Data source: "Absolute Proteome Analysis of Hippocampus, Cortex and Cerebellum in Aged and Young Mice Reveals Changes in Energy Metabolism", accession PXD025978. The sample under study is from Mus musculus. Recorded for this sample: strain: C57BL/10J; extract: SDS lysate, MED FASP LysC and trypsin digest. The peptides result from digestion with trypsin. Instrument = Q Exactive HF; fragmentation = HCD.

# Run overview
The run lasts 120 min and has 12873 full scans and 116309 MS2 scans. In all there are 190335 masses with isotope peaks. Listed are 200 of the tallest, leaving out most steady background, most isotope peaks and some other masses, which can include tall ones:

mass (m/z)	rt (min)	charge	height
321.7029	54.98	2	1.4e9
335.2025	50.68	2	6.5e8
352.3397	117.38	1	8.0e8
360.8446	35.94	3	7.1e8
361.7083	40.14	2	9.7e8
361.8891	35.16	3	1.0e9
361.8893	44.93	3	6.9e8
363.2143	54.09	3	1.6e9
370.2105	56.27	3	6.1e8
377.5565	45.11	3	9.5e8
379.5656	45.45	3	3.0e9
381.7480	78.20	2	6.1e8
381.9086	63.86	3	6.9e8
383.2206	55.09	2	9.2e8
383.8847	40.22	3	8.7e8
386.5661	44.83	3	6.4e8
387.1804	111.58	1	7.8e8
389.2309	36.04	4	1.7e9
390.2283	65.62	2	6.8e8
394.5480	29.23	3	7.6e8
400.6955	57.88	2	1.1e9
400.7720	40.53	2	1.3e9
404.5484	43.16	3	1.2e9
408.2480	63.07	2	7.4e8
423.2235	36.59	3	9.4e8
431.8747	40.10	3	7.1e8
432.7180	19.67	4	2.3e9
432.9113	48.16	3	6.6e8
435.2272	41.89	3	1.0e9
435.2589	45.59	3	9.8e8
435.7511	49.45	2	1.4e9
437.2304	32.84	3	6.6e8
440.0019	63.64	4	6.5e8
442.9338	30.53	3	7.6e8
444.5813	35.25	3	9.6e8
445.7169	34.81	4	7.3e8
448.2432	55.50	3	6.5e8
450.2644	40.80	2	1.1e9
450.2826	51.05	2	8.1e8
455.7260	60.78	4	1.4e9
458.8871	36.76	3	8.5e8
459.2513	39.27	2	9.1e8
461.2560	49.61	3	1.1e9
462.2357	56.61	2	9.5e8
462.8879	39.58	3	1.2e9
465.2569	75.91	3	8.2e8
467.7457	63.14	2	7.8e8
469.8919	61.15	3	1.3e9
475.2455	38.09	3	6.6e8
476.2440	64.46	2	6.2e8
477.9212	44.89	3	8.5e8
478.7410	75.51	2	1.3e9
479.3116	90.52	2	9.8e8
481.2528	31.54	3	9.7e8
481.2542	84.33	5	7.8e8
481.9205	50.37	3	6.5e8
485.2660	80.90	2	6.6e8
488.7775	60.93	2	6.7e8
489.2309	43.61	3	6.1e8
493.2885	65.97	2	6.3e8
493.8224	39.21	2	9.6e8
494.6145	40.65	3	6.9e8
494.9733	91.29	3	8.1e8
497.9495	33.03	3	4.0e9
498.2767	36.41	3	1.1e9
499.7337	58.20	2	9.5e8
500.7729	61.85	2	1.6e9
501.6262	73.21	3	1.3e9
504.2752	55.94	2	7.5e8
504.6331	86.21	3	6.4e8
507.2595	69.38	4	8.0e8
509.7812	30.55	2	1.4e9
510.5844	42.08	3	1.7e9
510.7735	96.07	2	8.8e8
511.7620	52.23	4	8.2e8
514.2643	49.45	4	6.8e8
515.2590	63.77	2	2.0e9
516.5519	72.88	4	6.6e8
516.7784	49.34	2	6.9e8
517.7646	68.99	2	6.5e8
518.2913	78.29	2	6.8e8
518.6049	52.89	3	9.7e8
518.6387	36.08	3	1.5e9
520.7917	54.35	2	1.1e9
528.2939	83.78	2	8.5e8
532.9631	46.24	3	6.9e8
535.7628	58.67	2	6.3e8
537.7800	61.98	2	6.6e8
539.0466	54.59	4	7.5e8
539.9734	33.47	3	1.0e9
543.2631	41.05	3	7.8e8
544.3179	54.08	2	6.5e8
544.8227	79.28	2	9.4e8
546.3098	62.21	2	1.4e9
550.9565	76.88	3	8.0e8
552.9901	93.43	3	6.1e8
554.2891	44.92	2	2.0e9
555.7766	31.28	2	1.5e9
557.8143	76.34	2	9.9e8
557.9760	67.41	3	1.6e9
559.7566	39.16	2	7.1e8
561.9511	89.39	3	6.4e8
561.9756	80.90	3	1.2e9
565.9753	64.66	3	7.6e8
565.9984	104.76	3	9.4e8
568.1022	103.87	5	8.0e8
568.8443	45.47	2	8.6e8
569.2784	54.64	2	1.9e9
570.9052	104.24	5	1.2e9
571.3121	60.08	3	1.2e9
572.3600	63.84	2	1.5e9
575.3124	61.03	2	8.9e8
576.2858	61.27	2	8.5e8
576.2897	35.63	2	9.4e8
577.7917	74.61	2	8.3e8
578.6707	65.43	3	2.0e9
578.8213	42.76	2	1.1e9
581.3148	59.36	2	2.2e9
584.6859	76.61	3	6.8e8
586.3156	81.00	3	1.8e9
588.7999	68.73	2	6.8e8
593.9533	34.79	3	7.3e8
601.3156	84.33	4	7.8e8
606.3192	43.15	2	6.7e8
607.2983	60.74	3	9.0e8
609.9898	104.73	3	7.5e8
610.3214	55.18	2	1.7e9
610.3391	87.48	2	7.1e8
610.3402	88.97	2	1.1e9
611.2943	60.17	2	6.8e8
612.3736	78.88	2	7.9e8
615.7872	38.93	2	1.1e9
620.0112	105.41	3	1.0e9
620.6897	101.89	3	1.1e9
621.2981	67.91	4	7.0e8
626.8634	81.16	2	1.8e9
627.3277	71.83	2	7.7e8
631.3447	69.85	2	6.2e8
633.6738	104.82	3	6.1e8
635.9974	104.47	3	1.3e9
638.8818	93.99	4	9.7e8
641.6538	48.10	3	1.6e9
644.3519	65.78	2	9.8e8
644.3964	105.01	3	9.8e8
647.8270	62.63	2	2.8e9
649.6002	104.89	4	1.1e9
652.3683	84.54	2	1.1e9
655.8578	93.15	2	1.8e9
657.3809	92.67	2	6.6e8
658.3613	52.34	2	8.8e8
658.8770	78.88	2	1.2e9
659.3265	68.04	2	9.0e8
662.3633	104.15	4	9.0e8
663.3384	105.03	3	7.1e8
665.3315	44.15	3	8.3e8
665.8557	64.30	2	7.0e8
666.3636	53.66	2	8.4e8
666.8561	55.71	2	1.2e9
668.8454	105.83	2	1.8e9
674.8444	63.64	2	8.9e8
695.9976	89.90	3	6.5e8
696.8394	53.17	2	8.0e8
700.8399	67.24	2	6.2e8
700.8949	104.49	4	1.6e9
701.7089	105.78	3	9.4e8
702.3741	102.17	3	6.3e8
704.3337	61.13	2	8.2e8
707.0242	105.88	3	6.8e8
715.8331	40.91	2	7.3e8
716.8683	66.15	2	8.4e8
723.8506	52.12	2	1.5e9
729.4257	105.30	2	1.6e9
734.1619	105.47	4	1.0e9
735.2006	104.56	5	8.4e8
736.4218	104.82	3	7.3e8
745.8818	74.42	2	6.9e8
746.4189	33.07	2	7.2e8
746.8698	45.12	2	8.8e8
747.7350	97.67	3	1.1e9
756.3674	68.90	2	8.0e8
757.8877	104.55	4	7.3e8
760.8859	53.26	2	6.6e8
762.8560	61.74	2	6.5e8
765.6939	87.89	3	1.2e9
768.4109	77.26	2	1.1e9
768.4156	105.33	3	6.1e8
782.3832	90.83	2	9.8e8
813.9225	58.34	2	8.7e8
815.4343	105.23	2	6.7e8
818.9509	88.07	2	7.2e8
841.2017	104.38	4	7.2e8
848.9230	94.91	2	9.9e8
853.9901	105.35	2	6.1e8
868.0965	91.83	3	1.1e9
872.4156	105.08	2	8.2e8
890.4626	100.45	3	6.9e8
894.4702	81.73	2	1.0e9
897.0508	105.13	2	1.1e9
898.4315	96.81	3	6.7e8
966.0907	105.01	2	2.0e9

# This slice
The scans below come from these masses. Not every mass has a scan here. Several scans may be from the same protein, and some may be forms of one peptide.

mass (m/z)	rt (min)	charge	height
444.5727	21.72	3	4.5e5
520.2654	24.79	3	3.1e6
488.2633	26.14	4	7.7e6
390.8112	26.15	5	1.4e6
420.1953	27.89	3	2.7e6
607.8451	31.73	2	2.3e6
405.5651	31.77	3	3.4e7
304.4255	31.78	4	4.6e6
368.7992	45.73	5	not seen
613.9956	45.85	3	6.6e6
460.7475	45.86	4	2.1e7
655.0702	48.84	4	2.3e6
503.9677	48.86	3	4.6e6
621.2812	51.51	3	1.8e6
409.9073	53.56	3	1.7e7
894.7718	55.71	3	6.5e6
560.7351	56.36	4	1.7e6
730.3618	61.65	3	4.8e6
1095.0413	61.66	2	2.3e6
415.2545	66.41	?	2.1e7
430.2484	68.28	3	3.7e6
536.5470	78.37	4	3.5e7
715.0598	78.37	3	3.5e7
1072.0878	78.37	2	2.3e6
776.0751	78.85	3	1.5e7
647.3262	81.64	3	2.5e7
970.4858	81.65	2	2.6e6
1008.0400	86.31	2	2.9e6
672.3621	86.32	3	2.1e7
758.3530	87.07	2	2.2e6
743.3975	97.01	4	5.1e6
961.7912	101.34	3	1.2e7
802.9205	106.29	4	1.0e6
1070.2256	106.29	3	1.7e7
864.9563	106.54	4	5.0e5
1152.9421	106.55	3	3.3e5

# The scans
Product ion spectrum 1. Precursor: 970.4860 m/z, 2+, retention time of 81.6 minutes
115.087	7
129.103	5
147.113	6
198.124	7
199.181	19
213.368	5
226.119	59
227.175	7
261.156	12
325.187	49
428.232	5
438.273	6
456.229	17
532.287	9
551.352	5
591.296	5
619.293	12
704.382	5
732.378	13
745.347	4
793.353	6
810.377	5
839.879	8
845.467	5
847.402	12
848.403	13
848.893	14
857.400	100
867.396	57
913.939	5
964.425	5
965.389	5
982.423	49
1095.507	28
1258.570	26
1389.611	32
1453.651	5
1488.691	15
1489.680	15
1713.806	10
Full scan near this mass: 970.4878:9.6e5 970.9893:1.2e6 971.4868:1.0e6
Peptide matches:
* LLPQVMYLDGYDRDNK (prob. 0.99)
Protein: Acidic leucine-rich nuclear phosphoprotein 32 family member A (Anp32a, O35381)
Labelled peaks:
115.087	7	?
129.103	5	y1-H2O
147.113	6	y1
198.124	7	internal PQ-CO
199.181	19	a2
213.368	5	?
226.119	59	internal PQ
227.175	7	b2
261.156	12	y2
325.187	49	internal PQV
428.232	5	?
438.273	6	internal LPQV
456.229	17	internal PQVM
532.287	9	y4
551.352	5	b5
591.296	5	?
619.293	12	internal PQVMY
704.382	5	?
732.378	13	internal PQVMYL
745.347	4	?
793.353	6	y6-NH3
810.377	5	y6
839.879	8	?
845.467	5	b7
847.402	12	?
848.403	13	y14-H2O++
848.893	14	y14-NH3++
857.400	100	y14++
867.396	57	y7
913.939	5	y15++
964.425	5	y8-H2O
965.389	5	y8-NH3
982.423	49	y8
1095.507	28	y9
1258.570	26	y10
1389.611	32	y11
1453.651	5	?
1488.691	15	y12
1489.680	15	?
1713.806	10	y14

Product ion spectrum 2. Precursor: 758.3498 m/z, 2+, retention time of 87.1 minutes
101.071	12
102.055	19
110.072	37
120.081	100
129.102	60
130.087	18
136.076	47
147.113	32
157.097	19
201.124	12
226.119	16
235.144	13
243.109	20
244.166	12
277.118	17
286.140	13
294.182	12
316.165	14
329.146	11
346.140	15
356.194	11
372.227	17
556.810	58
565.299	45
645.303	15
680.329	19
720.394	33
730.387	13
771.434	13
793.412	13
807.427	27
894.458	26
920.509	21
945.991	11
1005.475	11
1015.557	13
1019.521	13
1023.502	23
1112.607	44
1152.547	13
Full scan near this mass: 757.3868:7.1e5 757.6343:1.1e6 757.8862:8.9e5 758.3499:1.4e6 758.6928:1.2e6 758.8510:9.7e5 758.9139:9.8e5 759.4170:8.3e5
Peptide matches:
* ESFEETLDPFSSK (prob. 0.99)
Protein: WHEP-TRS domain-containing protein (F13a1, Q9DBT1)
Labelled peaks:
101.071	12	?
102.055	19	a1
110.072	37	?
120.081	100	F immonium
129.102	60	y1-H2O
130.087	18	y1-NH3
136.076	47	?
147.113	32	y1
157.097	19	?
201.124	12	?
226.119	16	?
235.144	13	?
243.109	20	?
244.166	12	?
277.118	17	?
286.140	13	?
294.182	12	?
316.165	14	?
329.146	11	?
346.140	15	b3-H2O
356.194	11	?
372.227	17	?
556.810	58	?
565.299	45	y5
645.303	15	?
680.329	19	y6
720.394	33	?
730.387	13	?
771.434	13	?
793.412	13	y7
807.427	27	?
894.458	26	y8
920.509	21	?
945.991	11	?
1005.475	11	?
1015.557	13	?
1019.521	13	?
1023.502	23	y9
1112.607	44	?
1152.547	13	y10

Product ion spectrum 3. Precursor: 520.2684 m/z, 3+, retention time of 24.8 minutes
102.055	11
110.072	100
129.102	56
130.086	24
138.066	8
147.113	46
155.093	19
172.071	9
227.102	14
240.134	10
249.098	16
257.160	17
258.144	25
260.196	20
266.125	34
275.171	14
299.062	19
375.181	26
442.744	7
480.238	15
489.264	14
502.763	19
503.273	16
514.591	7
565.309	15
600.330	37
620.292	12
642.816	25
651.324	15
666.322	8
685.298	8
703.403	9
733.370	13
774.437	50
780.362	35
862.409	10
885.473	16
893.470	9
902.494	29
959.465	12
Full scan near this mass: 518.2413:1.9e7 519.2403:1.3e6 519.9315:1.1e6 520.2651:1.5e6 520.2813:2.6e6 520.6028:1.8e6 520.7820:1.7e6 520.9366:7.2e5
Peptide matches:
* RMSPKPELTEDQK (prob. 0.99)
Protein: Centrin-2 (Cetn2, Q9R1K9)
Labelled peaks:
102.055	11	E immonium
110.072	100	?
129.102	56	y1-H2O
130.086	24	y1-NH3
138.066	8	?
147.113	46	y1
155.093	19	?
172.071	9	?
227.102	14	?
240.134	10	?
249.098	16	?
257.160	17	y2-H2O
258.144	25	y2-NH3
260.196	20	?
266.125	34	?
275.171	14	y2
299.062	19	?
375.181	26	b3
442.744	7	?
480.238	15	y8++
489.264	14	?
502.763	19	?
503.273	16	?
514.591	7	precursor-NH3+++
565.309	15	?
600.330	37	b5
620.292	12	y5
642.816	25	b11++
651.324	15	?
666.322	8	?
685.298	8	?
703.403	9	?
733.370	13	y6
774.437	50	?
780.362	35	?
862.409	10	y7
885.473	16	?
893.470	9	?
902.494	29	?
959.465	12	y8

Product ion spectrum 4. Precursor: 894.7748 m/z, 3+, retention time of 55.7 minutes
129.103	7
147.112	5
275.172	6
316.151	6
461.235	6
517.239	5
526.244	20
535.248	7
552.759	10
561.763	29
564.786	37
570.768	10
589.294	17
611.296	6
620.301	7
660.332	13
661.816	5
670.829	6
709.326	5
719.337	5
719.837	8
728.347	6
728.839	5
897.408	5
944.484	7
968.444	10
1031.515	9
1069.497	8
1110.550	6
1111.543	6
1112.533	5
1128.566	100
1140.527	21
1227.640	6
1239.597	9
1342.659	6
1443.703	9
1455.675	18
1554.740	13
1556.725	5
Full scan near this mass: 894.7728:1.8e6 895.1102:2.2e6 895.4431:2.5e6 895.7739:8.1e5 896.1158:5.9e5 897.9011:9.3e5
Peptide matches:
* SYSRSGASTATAVTDVPSGNLAGAGEAGK (prob. 0.99)
Protein: Coronin-1B (Coro1b, Q9WUM3)
Labelled peaks:
129.103	7	y1-H2O
147.112	5	y1
275.172	6	y3
316.151	6	internal VTD
461.235	6	y5
517.239	5	?
526.244	20	b11-H2O++
535.248	7	b11++
552.759	10	?
561.763	29	b12-H2O++
564.786	37	y13++
570.768	10	b12++
589.294	17	y7
611.296	6	b13-H2O++
620.301	7	b13++
660.332	13	y8
661.816	5	b14-H2O++
670.829	6	b14++
709.326	5	b7
719.337	5	b15-H2O++
719.837	8	b15-H2O++ isotope
728.347	6	b15++
728.839	5	?
897.408	5	b9
944.484	7	y11
968.444	10	b10
1031.515	9	y12
1069.497	8	b11
1110.550	6	y13-H2O
1111.543	6	b24++
1112.533	5	a12
1128.566	100	y13
1140.527	21	b12
1227.640	6	y14
1239.597	9	b13
1342.659	6	y15
1443.703	9	y16
1455.675	18	b15
1554.740	13	b16
1556.725	5	?

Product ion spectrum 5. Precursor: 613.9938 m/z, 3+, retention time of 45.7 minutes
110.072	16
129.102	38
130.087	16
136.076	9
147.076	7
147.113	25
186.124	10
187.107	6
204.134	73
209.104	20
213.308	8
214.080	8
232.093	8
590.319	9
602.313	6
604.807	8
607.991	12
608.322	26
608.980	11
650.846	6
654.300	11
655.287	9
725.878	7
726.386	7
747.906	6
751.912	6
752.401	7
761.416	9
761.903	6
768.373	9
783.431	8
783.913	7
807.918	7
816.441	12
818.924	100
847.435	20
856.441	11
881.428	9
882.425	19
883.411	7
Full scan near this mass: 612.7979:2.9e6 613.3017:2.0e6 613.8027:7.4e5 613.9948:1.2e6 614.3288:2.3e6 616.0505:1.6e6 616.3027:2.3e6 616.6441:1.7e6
Peptide matches:
* AHEGARPMRAIFLADGK (prob. 0.90)
Protein: Coronin-1B (Coro1b, Q9WUM3)
Labelled peaks:
110.072	16	H immonium
129.102	38	y1-H2O
130.087	16	y1-NH3
136.076	9	?
147.076	7	?
147.113	25	y1
186.124	10	y2-H2O
187.107	6	y2-NH3
204.134	73	y2
209.104	20	b2
213.308	8	?
214.080	8	?
232.093	8	?
590.319	9	y16+++
602.313	6	?
604.807	8	?
607.991	12	precursor-H2O+++
608.322	26	precursor-NH3+++
608.980	11	?
650.846	6	?
654.300	11	?
655.287	9	?
725.878	7	?
726.386	7	?
747.906	6	?
751.912	6	y14++
752.401	7	b14-H2O++
761.416	9	b14++
761.903	6	?
768.373	9	?
783.431	8	?
783.913	7	?
807.918	7	?
816.441	12	y15++
818.924	100	b15++
847.435	20	b16++
856.441	11	?
881.428	9	?
882.425	19	?
883.411	7	?

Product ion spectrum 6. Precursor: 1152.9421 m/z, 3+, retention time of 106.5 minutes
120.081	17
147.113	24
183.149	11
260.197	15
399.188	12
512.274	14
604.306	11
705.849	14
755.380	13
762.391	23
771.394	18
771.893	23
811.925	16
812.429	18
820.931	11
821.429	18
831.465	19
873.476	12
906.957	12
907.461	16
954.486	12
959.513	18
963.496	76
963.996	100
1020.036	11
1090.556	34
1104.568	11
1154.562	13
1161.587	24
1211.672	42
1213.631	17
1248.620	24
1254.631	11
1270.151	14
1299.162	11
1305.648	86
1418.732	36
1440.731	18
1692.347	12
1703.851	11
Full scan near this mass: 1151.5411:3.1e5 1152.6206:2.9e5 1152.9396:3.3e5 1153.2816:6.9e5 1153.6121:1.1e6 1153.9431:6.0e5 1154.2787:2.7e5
Peptide matches:
* LPSDVVEESARASVTVLGDILGSAMQNTQDLLK (prob. 0.99)
Protein: Alpha-2-macroglobulin-P (A2m, Q6GQT1)
Labelled peaks:
120.081	17	?
147.113	24	y1
183.149	11	a2
260.197	15	y2
399.188	12	internal PSDV
512.274	14	b5
604.306	11	?
705.849	14	?
755.380	13	?
762.391	23	b15-H2O++
771.394	18	b15++
771.893	23	b15++ isotope
811.925	16	b16-H2O++
812.429	18	b16-H2O++ isotope
820.931	11	b16++
821.429	18	b16++ isotope
831.465	19	y7
873.476	12	?
906.957	12	?
907.461	16	?
954.486	12	b19-H2O++
959.513	18	y8
963.496	76	b19++
963.996	100	b19++ isotope
1020.036	11	b20++
1090.556	34	y9
1104.568	11	?
1154.562	13	?
1161.587	24	y10
1211.672	42	?
1213.631	17	?
1248.620	24	y11
1254.631	11	b12
1270.151	14	?
1299.162	11	?
1305.648	86	y12
1418.732	36	y13
1440.731	18	b14
1692.347	12	?
1703.851	11	y16

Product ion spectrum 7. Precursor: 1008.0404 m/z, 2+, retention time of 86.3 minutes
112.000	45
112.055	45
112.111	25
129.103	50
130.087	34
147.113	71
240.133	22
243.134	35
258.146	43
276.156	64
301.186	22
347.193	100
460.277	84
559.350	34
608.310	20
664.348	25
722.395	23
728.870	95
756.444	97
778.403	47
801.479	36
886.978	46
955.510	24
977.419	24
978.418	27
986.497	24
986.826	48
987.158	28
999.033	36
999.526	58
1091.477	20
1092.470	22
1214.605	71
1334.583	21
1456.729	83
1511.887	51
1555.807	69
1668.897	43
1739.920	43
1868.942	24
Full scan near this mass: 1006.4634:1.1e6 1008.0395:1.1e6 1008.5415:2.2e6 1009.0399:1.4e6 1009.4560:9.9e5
Peptide matches:
* LELSENRISGDLEVLAEK (prob. 0.99)
Protein: Acidic leucine-rich nuclear phosphoprotein 32 family member A (Anp32a, O35381) (or a close relative)
Labelled peaks:
112.000	45	?
112.055	45	?
112.111	25	?
129.103	50	y1-H2O
130.087	34	y1-NH3
147.113	71	y1
240.133	22	?
243.134	35	b2
258.146	43	y2-H2O
276.156	64	y2
301.186	22	?
347.193	100	y3
460.277	84	y4
559.350	34	y5
608.310	20	?
664.348	25	b12++
722.395	23	y13++
728.870	95	b13++
756.444	97	?
778.403	47	b14++
801.479	36	y7
886.978	46	y16++
955.510	24	?
977.419	24	?
978.418	27	?
986.497	24	?
986.826	48	?
987.158	28	?
999.033	36	precursor-H2O++
999.526	58	precursor-NH3++
1091.477	20	?
1092.470	22	?
1214.605	71	b11
1334.583	21	?
1456.729	83	b13
1511.887	51	?
1555.807	69	b14
1668.897	43	b15
1739.920	43	b16
1868.942	24	?

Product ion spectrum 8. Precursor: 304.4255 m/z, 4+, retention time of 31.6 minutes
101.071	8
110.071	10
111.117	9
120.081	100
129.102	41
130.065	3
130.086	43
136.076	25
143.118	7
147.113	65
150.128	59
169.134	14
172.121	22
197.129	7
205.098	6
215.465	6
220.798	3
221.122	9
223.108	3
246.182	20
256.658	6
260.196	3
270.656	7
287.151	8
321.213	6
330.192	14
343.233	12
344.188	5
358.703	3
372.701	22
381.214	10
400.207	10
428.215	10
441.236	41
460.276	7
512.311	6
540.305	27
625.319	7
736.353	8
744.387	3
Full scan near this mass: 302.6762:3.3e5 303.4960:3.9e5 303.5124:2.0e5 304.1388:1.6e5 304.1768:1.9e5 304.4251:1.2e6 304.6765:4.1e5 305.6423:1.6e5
Peptide matches:
* FRHVFGQPVK (prob. 0.99)
Protein: Coronin-1B (Coro1b, Q9WUM3)
Labelled peaks:
101.071	8	Q immonium
110.071	10	H immonium
111.117	9	?
120.081	100	F immonium
129.102	41	y1-H2O
130.065	3	?
130.086	43	y1-NH3
136.076	25	?
143.118	7	?
147.113	65	y1
150.128	59	?
169.134	14	internal PV-CO
172.121	22	y3++
197.129	7	internal PV
205.098	6	internal FG
215.465	6	?
220.798	3	?
221.122	9	b3++
223.108	3	?
246.182	20	y2
256.658	6	?
260.196	3	?
270.656	7	b4++
287.151	8	b2-NH3
321.213	6	?
330.192	14	?
343.233	12	y3
344.188	5	b5++
358.703	3	?
372.701	22	b6++
381.214	10	?
400.207	10	?
428.215	10	b7-NH3++
441.236	41	b3
460.276	7	?
512.311	6	a4
540.305	27	b4
625.319	7	?
736.353	8	?
744.387	3	b6

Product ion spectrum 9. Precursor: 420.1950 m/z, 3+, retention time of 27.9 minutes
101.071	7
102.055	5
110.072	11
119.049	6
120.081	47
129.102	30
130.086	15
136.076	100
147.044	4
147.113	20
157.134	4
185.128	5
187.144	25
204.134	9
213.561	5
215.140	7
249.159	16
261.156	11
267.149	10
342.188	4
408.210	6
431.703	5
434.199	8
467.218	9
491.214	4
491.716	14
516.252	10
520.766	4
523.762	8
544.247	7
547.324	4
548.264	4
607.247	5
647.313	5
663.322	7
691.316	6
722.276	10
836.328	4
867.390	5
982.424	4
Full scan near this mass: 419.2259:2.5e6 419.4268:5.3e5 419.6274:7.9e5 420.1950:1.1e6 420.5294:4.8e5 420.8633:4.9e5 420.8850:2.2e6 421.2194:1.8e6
Against scan 1, the neutral mass is about 681.39 Da lighter. Shared peaks include that scan's y1, y2, y7 and y8.
Peptide matches:
* YLDGYDRDNK (prob. 0.99)
Protein: Acidic leucine-rich nuclear phosphoprotein 32 family member A (Anp32a, O35381)
Labelled peaks:
101.071	7	?
102.055	5	?
110.072	11	?
119.049	6	?
120.081	47	?
129.102	30	y1-H2O
130.086	15	y1-NH3
136.076	100	Y immonium
147.044	4	?
147.113	20	y1
157.134	4	?
185.128	5	?
187.144	25	?
204.134	9	?
213.561	5	?
215.140	7	?
249.159	16	a2
261.156	11	y2
267.149	10	?
342.188	4	?
408.210	6	?
431.703	5	?
434.199	8	y7++
467.218	9	?
491.214	4	?
491.716	14	y8++
516.252	10	?
520.766	4	?
523.762	8	?
544.247	7	?
547.324	4	?
548.264	4	y9++
607.247	5	?
647.313	5	y5
663.322	7	?
691.316	6	?
722.276	10	?
836.328	4	?
867.390	5	y7
982.424	4	y8

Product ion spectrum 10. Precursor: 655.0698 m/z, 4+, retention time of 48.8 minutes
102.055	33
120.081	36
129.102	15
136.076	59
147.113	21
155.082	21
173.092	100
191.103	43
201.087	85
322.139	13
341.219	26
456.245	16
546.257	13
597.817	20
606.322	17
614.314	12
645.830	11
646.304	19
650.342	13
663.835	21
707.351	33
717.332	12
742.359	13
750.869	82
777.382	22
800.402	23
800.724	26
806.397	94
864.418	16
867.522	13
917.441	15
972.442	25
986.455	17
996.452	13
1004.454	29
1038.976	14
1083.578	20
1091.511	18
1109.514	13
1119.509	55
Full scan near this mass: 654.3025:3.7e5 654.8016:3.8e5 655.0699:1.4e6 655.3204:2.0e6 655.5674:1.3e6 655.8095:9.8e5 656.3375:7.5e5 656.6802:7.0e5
Peptide matches:
* AESMLRNDSLSSDQSESVRPSPPK (prob. 0.90)
Protein: Regulating synaptic membrane exocytosis 1 (Rims1, F6VBV0)
Labelled peaks:
102.055	33	E immonium
120.081	36	?
129.102	15	y1-H2O
136.076	59	?
147.113	21	y1
155.082	21	?
173.092	100	a2
191.103	43	?
201.087	85	b2
322.139	13	?
341.219	26	y3
456.245	16	?
546.257	13	?
597.817	20	?
606.322	17	y11++
614.314	12	?
645.830	11	?
646.304	19	b12++
650.342	13	?
663.835	21	y12++
707.351	33	y13++
717.332	12	?
742.359	13	y14-NH3++
750.869	82	y14++
777.382	22	y21+++
800.402	23	?
800.724	26	?
806.397	94	y22+++
864.418	16	?
867.522	13	?
917.441	15	?
972.442	25	?
986.455	17	?
996.452	13	?
1004.454	29	b9
1038.976	14	?
1083.578	20	y10
1091.511	18	?
1109.514	13	?
1119.509	55	?

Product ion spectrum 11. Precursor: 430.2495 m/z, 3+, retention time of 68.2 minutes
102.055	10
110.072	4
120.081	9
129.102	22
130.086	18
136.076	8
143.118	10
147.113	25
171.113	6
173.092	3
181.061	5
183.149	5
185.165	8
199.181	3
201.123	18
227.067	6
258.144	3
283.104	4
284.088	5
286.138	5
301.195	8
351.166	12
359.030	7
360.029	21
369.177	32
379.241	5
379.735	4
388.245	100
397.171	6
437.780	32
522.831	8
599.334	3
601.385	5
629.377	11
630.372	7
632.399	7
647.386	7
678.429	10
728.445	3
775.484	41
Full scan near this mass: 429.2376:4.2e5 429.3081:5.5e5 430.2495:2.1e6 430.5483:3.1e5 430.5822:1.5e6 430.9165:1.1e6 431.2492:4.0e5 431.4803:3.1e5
Peptide matches:
* EDGIVPLRYVK (prob. 0.99)
Protein: Thioredoxin-like protein 1 (Txnl1, Q8CDN6)
Labelled peaks:
102.055	10	a1
110.072	4	?
120.081	9	?
129.102	22	y1-H2O
130.086	18	y1-NH3
136.076	8	Y immonium
143.118	10	internal GI-CO
147.113	25	y1
171.113	6	internal GI
173.092	3	?
181.061	5	?
183.149	5	?
185.165	8	?
199.181	3	?
201.123	18	?
227.067	6	b2-H2O
258.144	3	?
283.104	4	?
284.088	5	b3-H2O
286.138	5	internal DGI
301.195	8	?
351.166	12	?
359.030	7	?
360.029	21	?
369.177	32	?
379.241	5	?
379.735	4	y6-NH3++
388.245	100	y6++
397.171	6	b4-H2O
437.780	32	y7++
522.831	8	y9++
599.334	3	?
601.385	5	?
629.377	11	internal PLRYV
630.372	7	?
632.399	7	?
647.386	7	?
678.429	10	y5
728.445	3	?
775.484	41	y6

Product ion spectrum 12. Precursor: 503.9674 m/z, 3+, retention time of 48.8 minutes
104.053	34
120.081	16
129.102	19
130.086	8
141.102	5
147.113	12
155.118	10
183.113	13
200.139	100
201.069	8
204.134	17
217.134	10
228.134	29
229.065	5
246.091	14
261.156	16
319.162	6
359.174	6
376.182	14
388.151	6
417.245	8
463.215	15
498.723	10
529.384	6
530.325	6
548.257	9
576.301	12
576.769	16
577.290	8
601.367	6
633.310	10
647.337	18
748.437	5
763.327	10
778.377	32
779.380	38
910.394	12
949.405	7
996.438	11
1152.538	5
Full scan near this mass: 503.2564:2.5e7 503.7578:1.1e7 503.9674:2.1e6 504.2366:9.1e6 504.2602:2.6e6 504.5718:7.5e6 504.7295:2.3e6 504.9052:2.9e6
Peptide matches:
* QGRLDPGSAVLLRK (prob. 0.60)
Protein: Regulating synaptic membrane exocytosis 1 (Rims1, F6VBV0), if the peptide is right
Labelled peaks:
104.053	34	?
120.081	16	?
129.102	19	y1-H2O
130.086	8	y1-NH3
141.102	5	?
147.113	12	y1
155.118	10	?
183.113	13	?
200.139	100	y3-NH3++
201.069	8	?
204.134	17	?
217.134	10	?
228.134	29	?
229.065	5	?
246.091	14	?
261.156	16	?
319.162	6	?
359.174	6	?
376.182	14	?
388.151	6	?
417.245	8	?
463.215	15	?
498.723	10	?
529.384	6	y4
530.325	6	?
548.257	9	?
576.301	12	?
576.769	16	?
577.290	8	?
601.367	6	?
633.310	10	?
647.337	18	?
748.437	5	?
763.327	10	?
778.377	32	?
779.380	38	?
910.394	12	?
949.405	7	?
996.438	11	?
1152.538	5	?
Probably co-isolated: NIMALSDGGK [z=2] - 204.134 y2, 228.134 b2, 261.156 y3, 359.174 b3, 376.182 y4, 463.215 y5, 576.301 y6, 647.337 y7, 778.377 y8

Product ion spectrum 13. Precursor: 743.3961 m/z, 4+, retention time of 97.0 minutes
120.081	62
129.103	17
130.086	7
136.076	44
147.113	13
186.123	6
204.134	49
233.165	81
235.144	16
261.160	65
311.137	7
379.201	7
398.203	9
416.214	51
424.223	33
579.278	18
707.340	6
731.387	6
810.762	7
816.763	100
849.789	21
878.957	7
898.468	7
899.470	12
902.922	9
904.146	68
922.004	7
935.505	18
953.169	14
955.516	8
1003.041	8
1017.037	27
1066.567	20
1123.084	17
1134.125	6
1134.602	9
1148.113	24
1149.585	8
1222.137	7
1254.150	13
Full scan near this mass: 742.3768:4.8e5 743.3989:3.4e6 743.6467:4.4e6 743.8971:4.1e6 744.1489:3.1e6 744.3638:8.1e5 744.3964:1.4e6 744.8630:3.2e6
Peptide matches:
* LFYVPQRPYMTLGTLRDQVIYPDGK (prob. 0.90)
Protein: ATP-binding cassette sub-family D member 3 (Abcd3, P55096)
Labelled peaks:
120.081	62	F immonium
129.103	17	y1-H2O
130.086	7	y1-NH3
136.076	44	Y immonium
147.113	13	y1
186.123	6	y2-H2O
204.134	49	y2
233.165	81	a2
235.144	16	?
261.160	65	b2
311.137	7	internal FY
379.201	7	?
398.203	9	y4-H2O
416.214	51	y4
424.223	33	b3
579.278	18	y5
707.340	6	?
731.387	6	y13++
810.762	7	?
816.763	100	y21+++
849.789	21	y22+++
878.957	7	?
898.468	7	?
899.470	12	?
902.922	9	?
904.146	68	y23+++
922.004	7	?
935.505	18	?
953.169	14	y24+++
955.516	8	?
1003.041	8	?
1017.037	27	?
1066.567	20	?
1123.084	17	?
1134.125	6	?
1134.602	9	?
1148.113	24	?
1149.585	8	?
1222.137	7	?
1254.150	13	?

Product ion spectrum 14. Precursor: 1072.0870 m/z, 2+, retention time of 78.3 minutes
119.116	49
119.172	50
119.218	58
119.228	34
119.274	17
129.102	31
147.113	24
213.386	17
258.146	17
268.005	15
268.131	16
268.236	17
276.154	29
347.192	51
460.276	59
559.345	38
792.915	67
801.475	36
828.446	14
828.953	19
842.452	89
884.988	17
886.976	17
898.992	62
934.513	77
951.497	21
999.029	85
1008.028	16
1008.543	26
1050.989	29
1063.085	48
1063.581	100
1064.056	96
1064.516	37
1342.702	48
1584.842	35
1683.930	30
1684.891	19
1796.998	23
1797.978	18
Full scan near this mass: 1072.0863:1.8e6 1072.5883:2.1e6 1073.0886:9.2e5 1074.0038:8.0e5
Against scan 7, the neutral mass is about 128.09 Da heavier. Shared peaks include scan 7's y1, y2, y3, y4, y5, y7 and y16++. Moved by the same mass, divided by the ion's charge: that scan's b11 to 1342.702 (b12 here), b13 to 1584.842 (b14 here), b13++ to 792.915 (b14++ here), b14++ to 842.452 (b15++ here), b15 to 1796.998 (b16 here).
Peptide matches:
* KLELSENRISGDLEVLAEK (prob. 0.99)
Protein: Acidic leucine-rich nuclear phosphoprotein 32 family member A (Anp32a, O35381) (or a close relative)
Labelled peaks:
119.116	49	?
119.172	50	?
119.218	58	?
119.228	34	?
119.274	17	?
129.102	31	y1-H2O
147.113	24	y1
213.386	17	?
258.146	17	y2-H2O
268.005	15	?
268.131	16	?
268.236	17	?
276.154	29	y2
347.192	51	y3
460.276	59	y4
559.345	38	y5
792.915	67	b14++
801.475	36	y7
828.446	14	?
828.953	19	?
842.452	89	b15++
884.988	17	?
886.976	17	y16++
898.992	62	b16++
934.513	77	b17++
951.497	21	y17++
999.029	85	b18++
1008.028	16	y18++
1008.543	26	?
1050.989	29	?
1063.085	48	precursor-H2O++
1063.581	100	precursor-NH3++
1064.056	96	?
1064.516	37	?
1342.702	48	b12
1584.842	35	b14
1683.930	30	?
1684.891	19	?
1796.998	23	b16
1797.978	18	?

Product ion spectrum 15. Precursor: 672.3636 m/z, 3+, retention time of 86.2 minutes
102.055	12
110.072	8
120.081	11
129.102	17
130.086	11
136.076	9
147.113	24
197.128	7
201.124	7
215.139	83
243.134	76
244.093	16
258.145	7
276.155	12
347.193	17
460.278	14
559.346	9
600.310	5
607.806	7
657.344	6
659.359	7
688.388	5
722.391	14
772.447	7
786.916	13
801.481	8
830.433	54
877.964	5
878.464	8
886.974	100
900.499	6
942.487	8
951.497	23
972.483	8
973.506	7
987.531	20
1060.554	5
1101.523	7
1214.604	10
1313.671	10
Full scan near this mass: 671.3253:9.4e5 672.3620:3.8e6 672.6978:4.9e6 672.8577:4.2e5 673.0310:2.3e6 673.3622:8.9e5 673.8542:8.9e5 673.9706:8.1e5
Same neutral mass as scan 7, in a different charge state and at about the same time. Recurring here: that scan's y1, y2, y3, y4, y5, y7, y13++ and y16++.
Peptide matches:
* LELSENRISGDLEVLAEK (prob. 0.99)
Protein: Acidic leucine-rich nuclear phosphoprotein 32 family member A (Anp32a, O35381) (or a close relative)
Labelled peaks:
102.055	12	E immonium
110.072	8	?
120.081	11	?
129.102	17	y1-H2O
130.086	11	y1-NH3
136.076	9	?
147.113	24	y1
197.128	7	?
201.124	7	internal LS
215.139	83	a2
243.134	76	b2
244.093	16	internal EN
258.145	7	y2-H2O
276.155	12	y2
347.193	17	y3
460.278	14	y4
559.346	9	y5
600.310	5	?
607.806	7	b11++
657.344	6	?
659.359	7	?
688.388	5	y6
722.391	14	y13++
772.447	7	?
786.916	13	y14++
801.481	8	y7
830.433	54	y15++
877.964	5	y16-H2O++
878.464	8	y16-NH3++
886.974	100	y16++
900.499	6	?
942.487	8	y17-H2O++
951.497	23	y17++
972.483	8	?
973.506	7	?
987.531	20	?
1060.554	5	y10
1101.523	7	?
1214.604	10	b11
1313.671	10	?

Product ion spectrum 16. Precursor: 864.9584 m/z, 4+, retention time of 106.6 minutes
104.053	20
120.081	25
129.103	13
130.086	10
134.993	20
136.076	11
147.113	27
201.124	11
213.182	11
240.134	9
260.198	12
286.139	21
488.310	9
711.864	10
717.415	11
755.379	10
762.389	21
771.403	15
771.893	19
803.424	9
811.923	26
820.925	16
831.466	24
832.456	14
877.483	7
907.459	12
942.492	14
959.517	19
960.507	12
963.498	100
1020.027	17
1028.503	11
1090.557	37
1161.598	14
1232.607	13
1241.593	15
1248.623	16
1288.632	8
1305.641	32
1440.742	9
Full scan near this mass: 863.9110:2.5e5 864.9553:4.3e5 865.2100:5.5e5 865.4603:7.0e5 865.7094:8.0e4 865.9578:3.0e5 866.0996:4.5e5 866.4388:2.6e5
The same neutral mass as scan 6, at another charge and at about the same time. The peaks in common include scan 6's y1, y2, y7, y8, y9, y10, y11 and y12.
Peptide matches:
* LPSDVVEESARASVTVLGDILGSAMQNTQDLLK (prob. 0.98)
Protein: Alpha-2-macroglobulin-P (A2m, Q6GQT1)
Labelled peaks:
104.053	20	M immonium
120.081	25	?
129.103	13	y1-H2O
130.086	10	y1-NH3
134.993	20	?
136.076	11	?
147.113	27	y1
201.124	11	internal VT
213.182	11	?
240.134	9	?
260.198	12	y2
286.139	21	internal LGD
488.310	9	y4
711.864	10	b14-H2O++
717.415	11	y6
755.379	10	?
762.389	21	b15-H2O++
771.403	15	b15++
771.893	19	?
803.424	9	?
811.923	26	b16-H2O++
820.925	16	b16++
831.466	24	y7
832.456	14	?
877.483	7	b17++
907.459	12	?
942.492	14	y8-NH3
959.517	19	y8
960.507	12	?
963.498	100	b19++
1020.027	17	b20++
1028.503	11	?
1090.557	37	y9
1161.598	14	y10
1232.607	13	?
1241.593	15	?
1248.623	16	y11
1288.632	8	y12-NH3
1305.641	32	y12
1440.742	9	b14

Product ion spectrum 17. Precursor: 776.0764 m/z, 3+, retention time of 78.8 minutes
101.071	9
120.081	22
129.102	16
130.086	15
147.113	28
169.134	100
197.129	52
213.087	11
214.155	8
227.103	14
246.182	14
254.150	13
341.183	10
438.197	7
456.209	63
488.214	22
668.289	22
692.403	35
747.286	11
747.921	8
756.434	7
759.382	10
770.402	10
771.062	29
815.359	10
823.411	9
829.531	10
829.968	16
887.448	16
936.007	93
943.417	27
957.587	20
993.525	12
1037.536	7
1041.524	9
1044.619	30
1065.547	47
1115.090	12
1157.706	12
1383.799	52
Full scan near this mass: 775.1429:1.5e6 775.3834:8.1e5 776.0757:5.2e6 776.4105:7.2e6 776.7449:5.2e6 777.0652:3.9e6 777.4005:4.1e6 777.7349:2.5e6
Peptide matches:
* PVGSDPDFQPELSGAGSRLAVVK (prob. 0.99)
Protein: Thioredoxin-like protein 1 (Txnl1, Q8CDN6)
Labelled peaks:
101.071	9	Q immonium
120.081	22	F immonium
129.102	16	y1-H2O
130.086	15	y1-NH3
147.113	28	y1
169.134	100	a2
197.129	52	b2
213.087	11	internal DP
214.155	8	?
227.103	14	internal PE
246.182	14	y2
254.150	13	b3
341.183	10	b4
438.197	7	b5-H2O
456.209	63	b5
488.214	22	internal PDFQ
668.289	22	b7
692.403	35	y14++
747.286	11	?
747.921	8	y15-NH3++
756.434	7	y15++
759.382	10	?
770.402	10	precursor-NH3+++
771.062	29	?
815.359	10	b8
823.411	9	?
829.531	10	y8
829.968	16	y16++
887.448	16	?
936.007	93	y18++
943.417	27	b9
957.587	20	y10
993.525	12	y19++
1037.536	7	?
1041.524	9	?
1044.619	30	y11
1065.547	47	y21++
1115.090	12	y22++
1157.706	12	y12
1383.799	52	y14

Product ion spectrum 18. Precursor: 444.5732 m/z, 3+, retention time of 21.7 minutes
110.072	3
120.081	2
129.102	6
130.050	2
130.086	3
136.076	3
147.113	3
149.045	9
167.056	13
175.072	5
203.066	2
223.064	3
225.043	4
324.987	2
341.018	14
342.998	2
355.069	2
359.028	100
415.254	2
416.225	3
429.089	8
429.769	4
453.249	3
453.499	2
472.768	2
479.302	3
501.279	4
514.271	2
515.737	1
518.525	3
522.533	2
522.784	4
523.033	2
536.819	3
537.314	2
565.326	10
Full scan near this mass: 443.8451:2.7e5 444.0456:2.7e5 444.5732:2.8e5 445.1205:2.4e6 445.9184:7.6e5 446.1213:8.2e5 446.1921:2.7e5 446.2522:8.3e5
Peptide matches:
* DSGDVAALRGSRK (prob. 0.90)
Protein: Signal transducer and activator of transcription 3 (Stat3, P42227)
Labelled peaks:
110.072	3	?
120.081	2	?
129.102	6	y1-H2O
130.050	2	?
130.086	3	y1-NH3
136.076	3	?
147.113	3	y1
149.045	9	?
167.056	13	?
175.072	5	a2
203.066	2	b2
223.064	3	?
225.043	4	?
324.987	2	?
341.018	14	?
342.998	2	?
355.069	2	?
359.028	100	?
415.254	2	?
416.225	3	?
429.089	8	?
429.769	4	y8++
453.249	3	?
453.499	2	?
472.768	2	?
479.302	3	y9++
501.279	4	?
514.271	2	?
515.737	1	?
518.525	3	?
522.533	2	?
522.784	4	?
523.033	2	?
536.819	3	y10++
537.314	2	?
565.326	10	y11++

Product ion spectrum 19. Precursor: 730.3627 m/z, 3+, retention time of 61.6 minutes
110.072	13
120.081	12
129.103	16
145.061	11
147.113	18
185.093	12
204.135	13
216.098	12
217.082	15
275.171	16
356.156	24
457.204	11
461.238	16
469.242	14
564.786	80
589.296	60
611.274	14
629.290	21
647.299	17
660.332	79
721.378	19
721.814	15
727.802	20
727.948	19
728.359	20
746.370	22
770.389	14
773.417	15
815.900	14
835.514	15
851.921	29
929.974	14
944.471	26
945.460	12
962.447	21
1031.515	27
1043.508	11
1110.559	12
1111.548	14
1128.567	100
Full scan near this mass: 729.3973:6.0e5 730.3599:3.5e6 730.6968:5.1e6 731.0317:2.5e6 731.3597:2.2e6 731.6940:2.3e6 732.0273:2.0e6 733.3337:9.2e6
Compared with scan 4, this peptide measures about 493.24 Da lighter. Shared peaks include scan 4's y1, y3, y5, y7, y8, y12, y13 and y13++. Moved by the same mass: scan 4's b12 to 647.299 (b8 here), b13 to 746.370 (b9 here), b15 to 962.447 (b11 here).
Peptide matches:
* SGASTATAVTDVPSGNLAGAGEAGK (prob. 0.99)
Protein: Coronin-1B (Coro1b, Q9WUM3)
Labelled peaks:
110.072	13	?
120.081	12	?
129.103	16	y1-H2O
145.061	11	b2
147.113	18	y1
185.093	12	internal PS
204.135	13	y2
216.098	12	b3
217.082	15	internal TD
275.171	16	y3
356.156	24	internal PSGN
457.204	11	b6-H2O
461.238	16	y5
469.242	14	internal PSGNL
564.786	80	y13++
589.296	60	y7
611.274	14	?
629.290	21	b8-H2O
647.299	17	b8
660.332	79	y8
721.378	19	?
721.814	15	?
727.802	20	?
727.948	19	?
728.359	20	b9-H2O
746.370	22	b9
770.389	14	?
773.417	15	y9
815.900	14	?
835.514	15	?
851.921	29	?
929.974	14	?
944.471	26	?
945.460	12	?
962.447	21	b11
1031.515	27	y12
1043.508	11	b12-H2O
1110.559	12	y13-H2O
1111.548	14	y13-NH3
1128.567	100	y13

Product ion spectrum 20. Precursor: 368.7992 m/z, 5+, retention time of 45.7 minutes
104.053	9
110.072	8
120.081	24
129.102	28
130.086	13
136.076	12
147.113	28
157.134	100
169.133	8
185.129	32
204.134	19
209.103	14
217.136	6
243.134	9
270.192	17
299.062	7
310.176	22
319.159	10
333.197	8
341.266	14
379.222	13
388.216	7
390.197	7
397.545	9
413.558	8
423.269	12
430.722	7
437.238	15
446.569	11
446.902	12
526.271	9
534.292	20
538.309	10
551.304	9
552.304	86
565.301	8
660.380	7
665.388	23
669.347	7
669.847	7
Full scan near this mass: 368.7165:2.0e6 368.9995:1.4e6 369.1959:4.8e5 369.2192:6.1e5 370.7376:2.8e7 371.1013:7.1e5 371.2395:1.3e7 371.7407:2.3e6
Same neutral mass as scan 5, in a different charge state and at about the same time. Recurring here: that scan's b2, y1 and y2.
Peptide matches:
* AHEGARPMRAIFLADGK (prob. 0.90)
Protein: Coronin-1B (Coro1b, Q9WUM3)
Labelled peaks:
104.053	9	M immonium
110.072	8	H immonium
120.081	24	F immonium
129.102	28	y1-H2O
130.086	13	y1-NH3
136.076	12	?
147.113	28	y1
157.134	100	?
169.133	8	?
185.129	32	?
204.134	19	y2
209.103	14	b2
217.136	6	?
243.134	9	?
270.192	17	?
299.062	7	?
310.176	22	?
319.159	10	y3
333.197	8	?
341.266	14	?
379.222	13	?
388.216	7	?
390.197	7	y4
397.545	9	b11+++
413.558	8	?
423.269	12	?
430.722	7	?
437.238	15	?
446.569	11	b12+++
446.902	12	b12+++ isotope
526.271	9	?
534.292	20	?
538.309	10	?
551.304	9	?
552.304	86	y10-H2O++
565.301	8	?
660.380	7	?
665.388	23	?
669.347	7	b12++
669.847	7	b12++ isotope

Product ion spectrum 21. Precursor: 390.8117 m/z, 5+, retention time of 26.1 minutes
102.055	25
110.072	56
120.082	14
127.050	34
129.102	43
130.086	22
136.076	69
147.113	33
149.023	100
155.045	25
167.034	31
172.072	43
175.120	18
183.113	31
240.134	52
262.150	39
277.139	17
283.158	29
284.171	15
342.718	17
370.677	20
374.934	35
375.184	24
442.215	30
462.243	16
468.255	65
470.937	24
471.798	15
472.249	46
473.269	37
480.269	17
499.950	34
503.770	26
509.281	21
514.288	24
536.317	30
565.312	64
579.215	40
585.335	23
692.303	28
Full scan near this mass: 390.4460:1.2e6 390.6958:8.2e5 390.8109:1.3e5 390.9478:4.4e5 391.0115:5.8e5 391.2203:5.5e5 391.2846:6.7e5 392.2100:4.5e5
Peptide matches:
* VSRRNVLSDSRPASYSR (prob. 0.90)
Protein: Coronin-1B (Coro1b, Q9WUM3)
Labelled peaks:
102.055	25	?
110.072	56	?
120.082	14	?
127.050	34	?
129.102	43	?
130.086	22	?
136.076	69	Y immonium
147.113	33	?
149.023	100	?
155.045	25	?
167.034	31	?
172.072	43	?
175.120	18	y1
183.113	31	?
240.134	52	?
262.150	39	y2
277.139	17	?
283.158	29	?
284.171	15	?
342.718	17	?
370.677	20	?
374.934	35	?
375.184	24	?
442.215	30	?
462.243	16	y8++
468.255	65	?
470.937	24	?
471.798	15	?
472.249	46	?
473.269	37	?
480.269	17	b13+++
499.950	34	?
503.770	26	?
509.281	21	b14+++
514.288	24	b9++
536.317	30	?
565.312	64	?
579.215	40	?
585.335	23	?
692.303	28	?

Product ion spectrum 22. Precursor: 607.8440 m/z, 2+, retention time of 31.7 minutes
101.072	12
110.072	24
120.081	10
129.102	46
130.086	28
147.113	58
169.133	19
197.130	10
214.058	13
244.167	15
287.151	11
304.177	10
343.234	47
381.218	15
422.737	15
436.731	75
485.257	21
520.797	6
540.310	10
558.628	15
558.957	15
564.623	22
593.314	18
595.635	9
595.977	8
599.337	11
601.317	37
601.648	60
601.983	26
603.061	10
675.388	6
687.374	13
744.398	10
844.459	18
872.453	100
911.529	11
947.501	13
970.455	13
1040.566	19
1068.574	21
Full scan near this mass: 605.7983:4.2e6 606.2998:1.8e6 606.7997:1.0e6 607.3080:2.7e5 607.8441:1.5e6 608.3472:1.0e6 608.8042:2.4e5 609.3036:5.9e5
The same neutral mass as scan 8, in a different charge state and at about the same time. Shared peaks include that scan's b4, b6, y1 and y3.
Peptide matches:
* FRHVFGQPVK (prob. 0.99)
Protein: Coronin-1B (Coro1b, Q9WUM3)
Labelled peaks:
101.072	12	Q immonium
110.072	24	H immonium
120.081	10	F immonium
129.102	46	y1-H2O
130.086	28	y1-NH3
147.113	58	y1
169.133	19	internal PV-CO
197.130	10	internal PV
214.058	13	?
244.167	15	?
287.151	11	b2-NH3
304.177	10	b2
343.234	47	y3
381.218	15	?
422.737	15	?
436.731	75	b7++
485.257	21	b8++
520.797	6	?
540.310	10	b4
558.628	15	?
558.957	15	?
564.623	22	?
593.314	18	?
595.635	9	?
595.977	8	?
599.337	11	precursor-NH3++
601.317	37	?
601.648	60	?
601.983	26	?
603.061	10	?
675.388	6	y6
687.374	13	b5
744.398	10	b6
844.459	18	a7
872.453	100	b7
911.529	11	?
947.501	13	?
970.455	13	?
1040.566	19	?
1068.574	21	b9

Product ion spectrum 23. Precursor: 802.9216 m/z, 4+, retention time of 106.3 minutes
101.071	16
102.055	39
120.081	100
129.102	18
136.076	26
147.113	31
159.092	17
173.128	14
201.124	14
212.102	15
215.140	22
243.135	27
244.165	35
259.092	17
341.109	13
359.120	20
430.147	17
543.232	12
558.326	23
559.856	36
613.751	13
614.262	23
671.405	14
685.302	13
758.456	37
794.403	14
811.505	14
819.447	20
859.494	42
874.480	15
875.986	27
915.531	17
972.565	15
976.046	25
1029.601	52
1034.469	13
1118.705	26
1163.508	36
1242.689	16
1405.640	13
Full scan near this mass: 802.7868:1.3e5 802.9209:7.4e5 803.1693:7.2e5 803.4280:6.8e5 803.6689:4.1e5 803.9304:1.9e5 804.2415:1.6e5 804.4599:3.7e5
Peptide matches:
* IEGLTDEFEELEFLSTINVGLTSISNLPK (prob. 0.90)
Protein: Acidic leucine-rich nuclear phosphoprotein 32 family member A (Anp32a, O35381)
Labelled peaks:
101.071	16	?
102.055	39	E immonium
120.081	100	F immonium
129.102	18	y1-H2O
136.076	26	?
147.113	31	y1
159.092	17	?
173.128	14	internal LS-CO
201.124	14	internal LS
212.102	15	?
215.140	22	a2
243.135	27	b2
244.165	35	y2
259.092	17	internal EE
341.109	13	?
359.120	20	?
430.147	17	?
543.232	12	?
558.326	23	y5
559.856	36	?
613.751	13	?
614.262	23	?
671.405	14	y6
685.302	13	?
758.456	37	?
794.403	14	?
811.505	14	?
819.447	20	?
859.494	42	y8
874.480	15	?
875.986	27	?
915.531	17	?
972.565	15	y9
976.046	25	?
1029.601	52	y10
1034.469	13	b9
1118.705	26	?
1163.508	36	b10
1242.689	16	y12
1405.640	13	b12

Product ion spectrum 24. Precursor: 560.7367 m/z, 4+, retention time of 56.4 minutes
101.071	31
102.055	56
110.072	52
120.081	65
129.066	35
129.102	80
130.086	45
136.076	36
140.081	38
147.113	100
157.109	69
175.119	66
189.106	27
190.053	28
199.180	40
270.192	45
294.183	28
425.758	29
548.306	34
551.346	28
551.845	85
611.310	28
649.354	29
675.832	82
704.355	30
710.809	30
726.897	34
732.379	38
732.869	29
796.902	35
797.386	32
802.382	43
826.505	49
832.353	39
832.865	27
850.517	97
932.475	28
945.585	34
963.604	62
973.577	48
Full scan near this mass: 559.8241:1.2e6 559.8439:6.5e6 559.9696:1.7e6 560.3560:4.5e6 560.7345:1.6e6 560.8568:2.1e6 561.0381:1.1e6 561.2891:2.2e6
Peptide matches:
* AGCECLNESDEHGFDNCLRK (prob. 0.60)
Protein: Thioredoxin-like protein 1 (Txnl1, Q8CDN6), if the peptide is right
Labelled peaks:
101.071	31	a2
102.055	56	E immonium
110.072	52	H immonium
120.081	65	F immonium
129.066	35	b2
129.102	80	y1-H2O
130.086	45	y1-NH3
136.076	36	?
140.081	38	?
147.113	100	y1
157.109	69	?
175.119	66	?
189.106	27	?
190.053	28	?
199.180	40	?
270.192	45	?
294.183	28	?
425.758	29	?
548.306	34	?
551.346	28	?
551.845	85	?
611.310	28	?
649.354	29	?
675.832	82	?
704.355	30	?
710.809	30	y12++
726.897	34	?
732.379	38	?
732.869	29	?
796.902	35	?
797.386	32	?
802.382	43	?
826.505	49	?
832.353	39	y14++
832.865	27	?
850.517	97	?
932.475	28	?
945.585	34	?
963.604	62	?
973.577	48	?

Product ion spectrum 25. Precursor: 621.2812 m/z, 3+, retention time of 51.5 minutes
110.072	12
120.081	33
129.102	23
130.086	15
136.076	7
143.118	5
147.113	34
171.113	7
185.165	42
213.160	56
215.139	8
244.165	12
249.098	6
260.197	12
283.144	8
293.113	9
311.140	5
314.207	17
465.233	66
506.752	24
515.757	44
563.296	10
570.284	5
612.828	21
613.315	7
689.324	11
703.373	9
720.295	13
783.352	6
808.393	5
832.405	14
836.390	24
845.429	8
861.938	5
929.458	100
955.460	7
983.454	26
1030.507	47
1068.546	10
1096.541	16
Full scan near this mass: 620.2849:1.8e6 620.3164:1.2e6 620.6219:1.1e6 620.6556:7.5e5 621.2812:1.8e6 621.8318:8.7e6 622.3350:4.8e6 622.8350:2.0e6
Peptide matches:
* (-17.03)-QHLENDPGSNEDADIPK (prob. 0.90)
Protein: Thioredoxin-like protein 1 (Txnl1, Q8CDN6)
Labelled peaks:
110.072	12	H immonium
120.081	33	?
129.102	23	y1-H2O
130.086	15	y1-NH3
136.076	7	?
143.118	5	?
147.113	34	y1
171.113	7	?
185.165	42	?
213.160	56	?
215.139	8	?
244.165	12	y2
249.098	6	b2
260.197	12	?
283.144	8	?
293.113	9	?
311.140	5	?
314.207	17	?
465.233	66	?
506.752	24	?
515.757	44	?
563.296	10	?
570.284	5	?
612.828	21	?
613.315	7	?
689.324	11	?
703.373	9	?
720.295	13	b6
783.352	6	?
808.393	5	?
832.405	14	?
836.390	24	?
845.429	8	?
861.938	5	?
929.458	100	?
955.460	7	?
983.454	26	?
1030.507	47	?
1068.546	10	?
1096.541	16	?
Probably co-isolated: RSTTENFFLK [z=2] - 260.197 y2, 689.324 b6, 836.390 b7, 983.454 b8, 1096.541 b9

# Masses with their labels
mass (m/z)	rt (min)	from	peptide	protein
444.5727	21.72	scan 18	DSGDVAALRGSRK	Stat3
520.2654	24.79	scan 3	RMSPKPELTEDQK	Cetn2
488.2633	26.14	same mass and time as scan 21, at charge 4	VSRRNVLSDSRPASYSR	Coro1b
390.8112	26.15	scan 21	VSRRNVLSDSRPASYSR	Coro1b
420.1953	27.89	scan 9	YLDGYDRDNK	Anp32a
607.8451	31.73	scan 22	FRHVFGQPVK	Coro1b
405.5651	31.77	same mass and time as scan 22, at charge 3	FRHVFGQPVK	Coro1b
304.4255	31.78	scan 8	FRHVFGQPVK	Coro1b
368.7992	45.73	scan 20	AHEGARPMRAIFLADGK	Coro1b
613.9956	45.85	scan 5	AHEGARPMRAIFLADGK	Coro1b
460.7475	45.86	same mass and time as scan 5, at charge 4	AHEGARPMRAIFLADGK	Coro1b
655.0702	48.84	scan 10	AESMLRNDSLSSDQSESVRPSPPK	Rims1
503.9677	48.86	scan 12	QGRLDPGSAVLLRK (uncertain)	Rims1, if the peptide is right
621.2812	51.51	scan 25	(-17.03)-QHLENDPGSNEDADIPK	Txnl1
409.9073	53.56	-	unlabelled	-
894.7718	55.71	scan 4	SYSRSGASTATAVTDVPSGNLAGAGEAGK	Coro1b
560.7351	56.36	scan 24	AGCECLNESDEHGFDNCLRK (uncertain)	Txnl1, if the peptide is right
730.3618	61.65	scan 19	SGASTATAVTDVPSGNLAGAGEAGK	Coro1b
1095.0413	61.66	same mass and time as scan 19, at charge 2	SGASTATAVTDVPSGNLAGAGEAGK	Coro1b
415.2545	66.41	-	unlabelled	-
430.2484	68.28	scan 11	EDGIVPLRYVK	Txnl1
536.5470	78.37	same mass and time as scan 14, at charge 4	KLELSENRISGDLEVLAEK	Anp32a (or a close relative)
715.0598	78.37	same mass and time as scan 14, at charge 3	KLELSENRISGDLEVLAEK	Anp32a (or a close relative)
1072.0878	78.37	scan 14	KLELSENRISGDLEVLAEK	Anp32a (or a close relative)
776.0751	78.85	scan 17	PVGSDPDFQPELSGAGSRLAVVK	Txnl1
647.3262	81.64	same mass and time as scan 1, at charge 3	LLPQVMYLDGYDRDNK	Anp32a
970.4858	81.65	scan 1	LLPQVMYLDGYDRDNK	Anp32a
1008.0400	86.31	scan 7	LELSENRISGDLEVLAEK	Anp32a (or a close relative)
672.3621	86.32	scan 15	LELSENRISGDLEVLAEK	Anp32a (or a close relative)
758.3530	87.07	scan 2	ESFEETLDPFSSK	F13a1
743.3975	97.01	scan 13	LFYVPQRPYMTLGTLRDQVIYPDGK	Abcd3
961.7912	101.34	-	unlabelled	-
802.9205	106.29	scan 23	IEGLTDEFEELEFLSTINVGLTSISNLPK	Anp32a
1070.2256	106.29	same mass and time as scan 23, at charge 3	IEGLTDEFEELEFLSTINVGLTSISNLPK	Anp32a
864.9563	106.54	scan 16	LPSDVVEESARASVTVLGDILGSAMQNTQDLLK	A2m
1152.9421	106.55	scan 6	LPSDVVEESARASVTVLGDILGSAMQNTQDLLK	A2m

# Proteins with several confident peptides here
- Scans 1, 7, 9, 14, 15 and 23: 5 peptides of Acidic leucine-rich nuclear phosphoprotein 32 family member A (Anp32a, O35381). These scans cover residues 34-62, 68-86 and 138-153 of its 247 residues. 2 of the peptides could also come from a close relative.
- Scans 4, 5, 8, 19, 20, 21 and 22: 5 peptides of Coronin-1B (Coro1b, Q9WUM3). These scans cover residues 12-21, 217-233 and 406-447 of its 484 residues.
- Scans 11, 17 and 25: 3 peptides of Thioredoxin-like protein 1 (Txnl1, Q8CDN6). These scans cover residues 6-28, 105-121 and 227-237 of its 289 residues. Scan 24 may belong here too.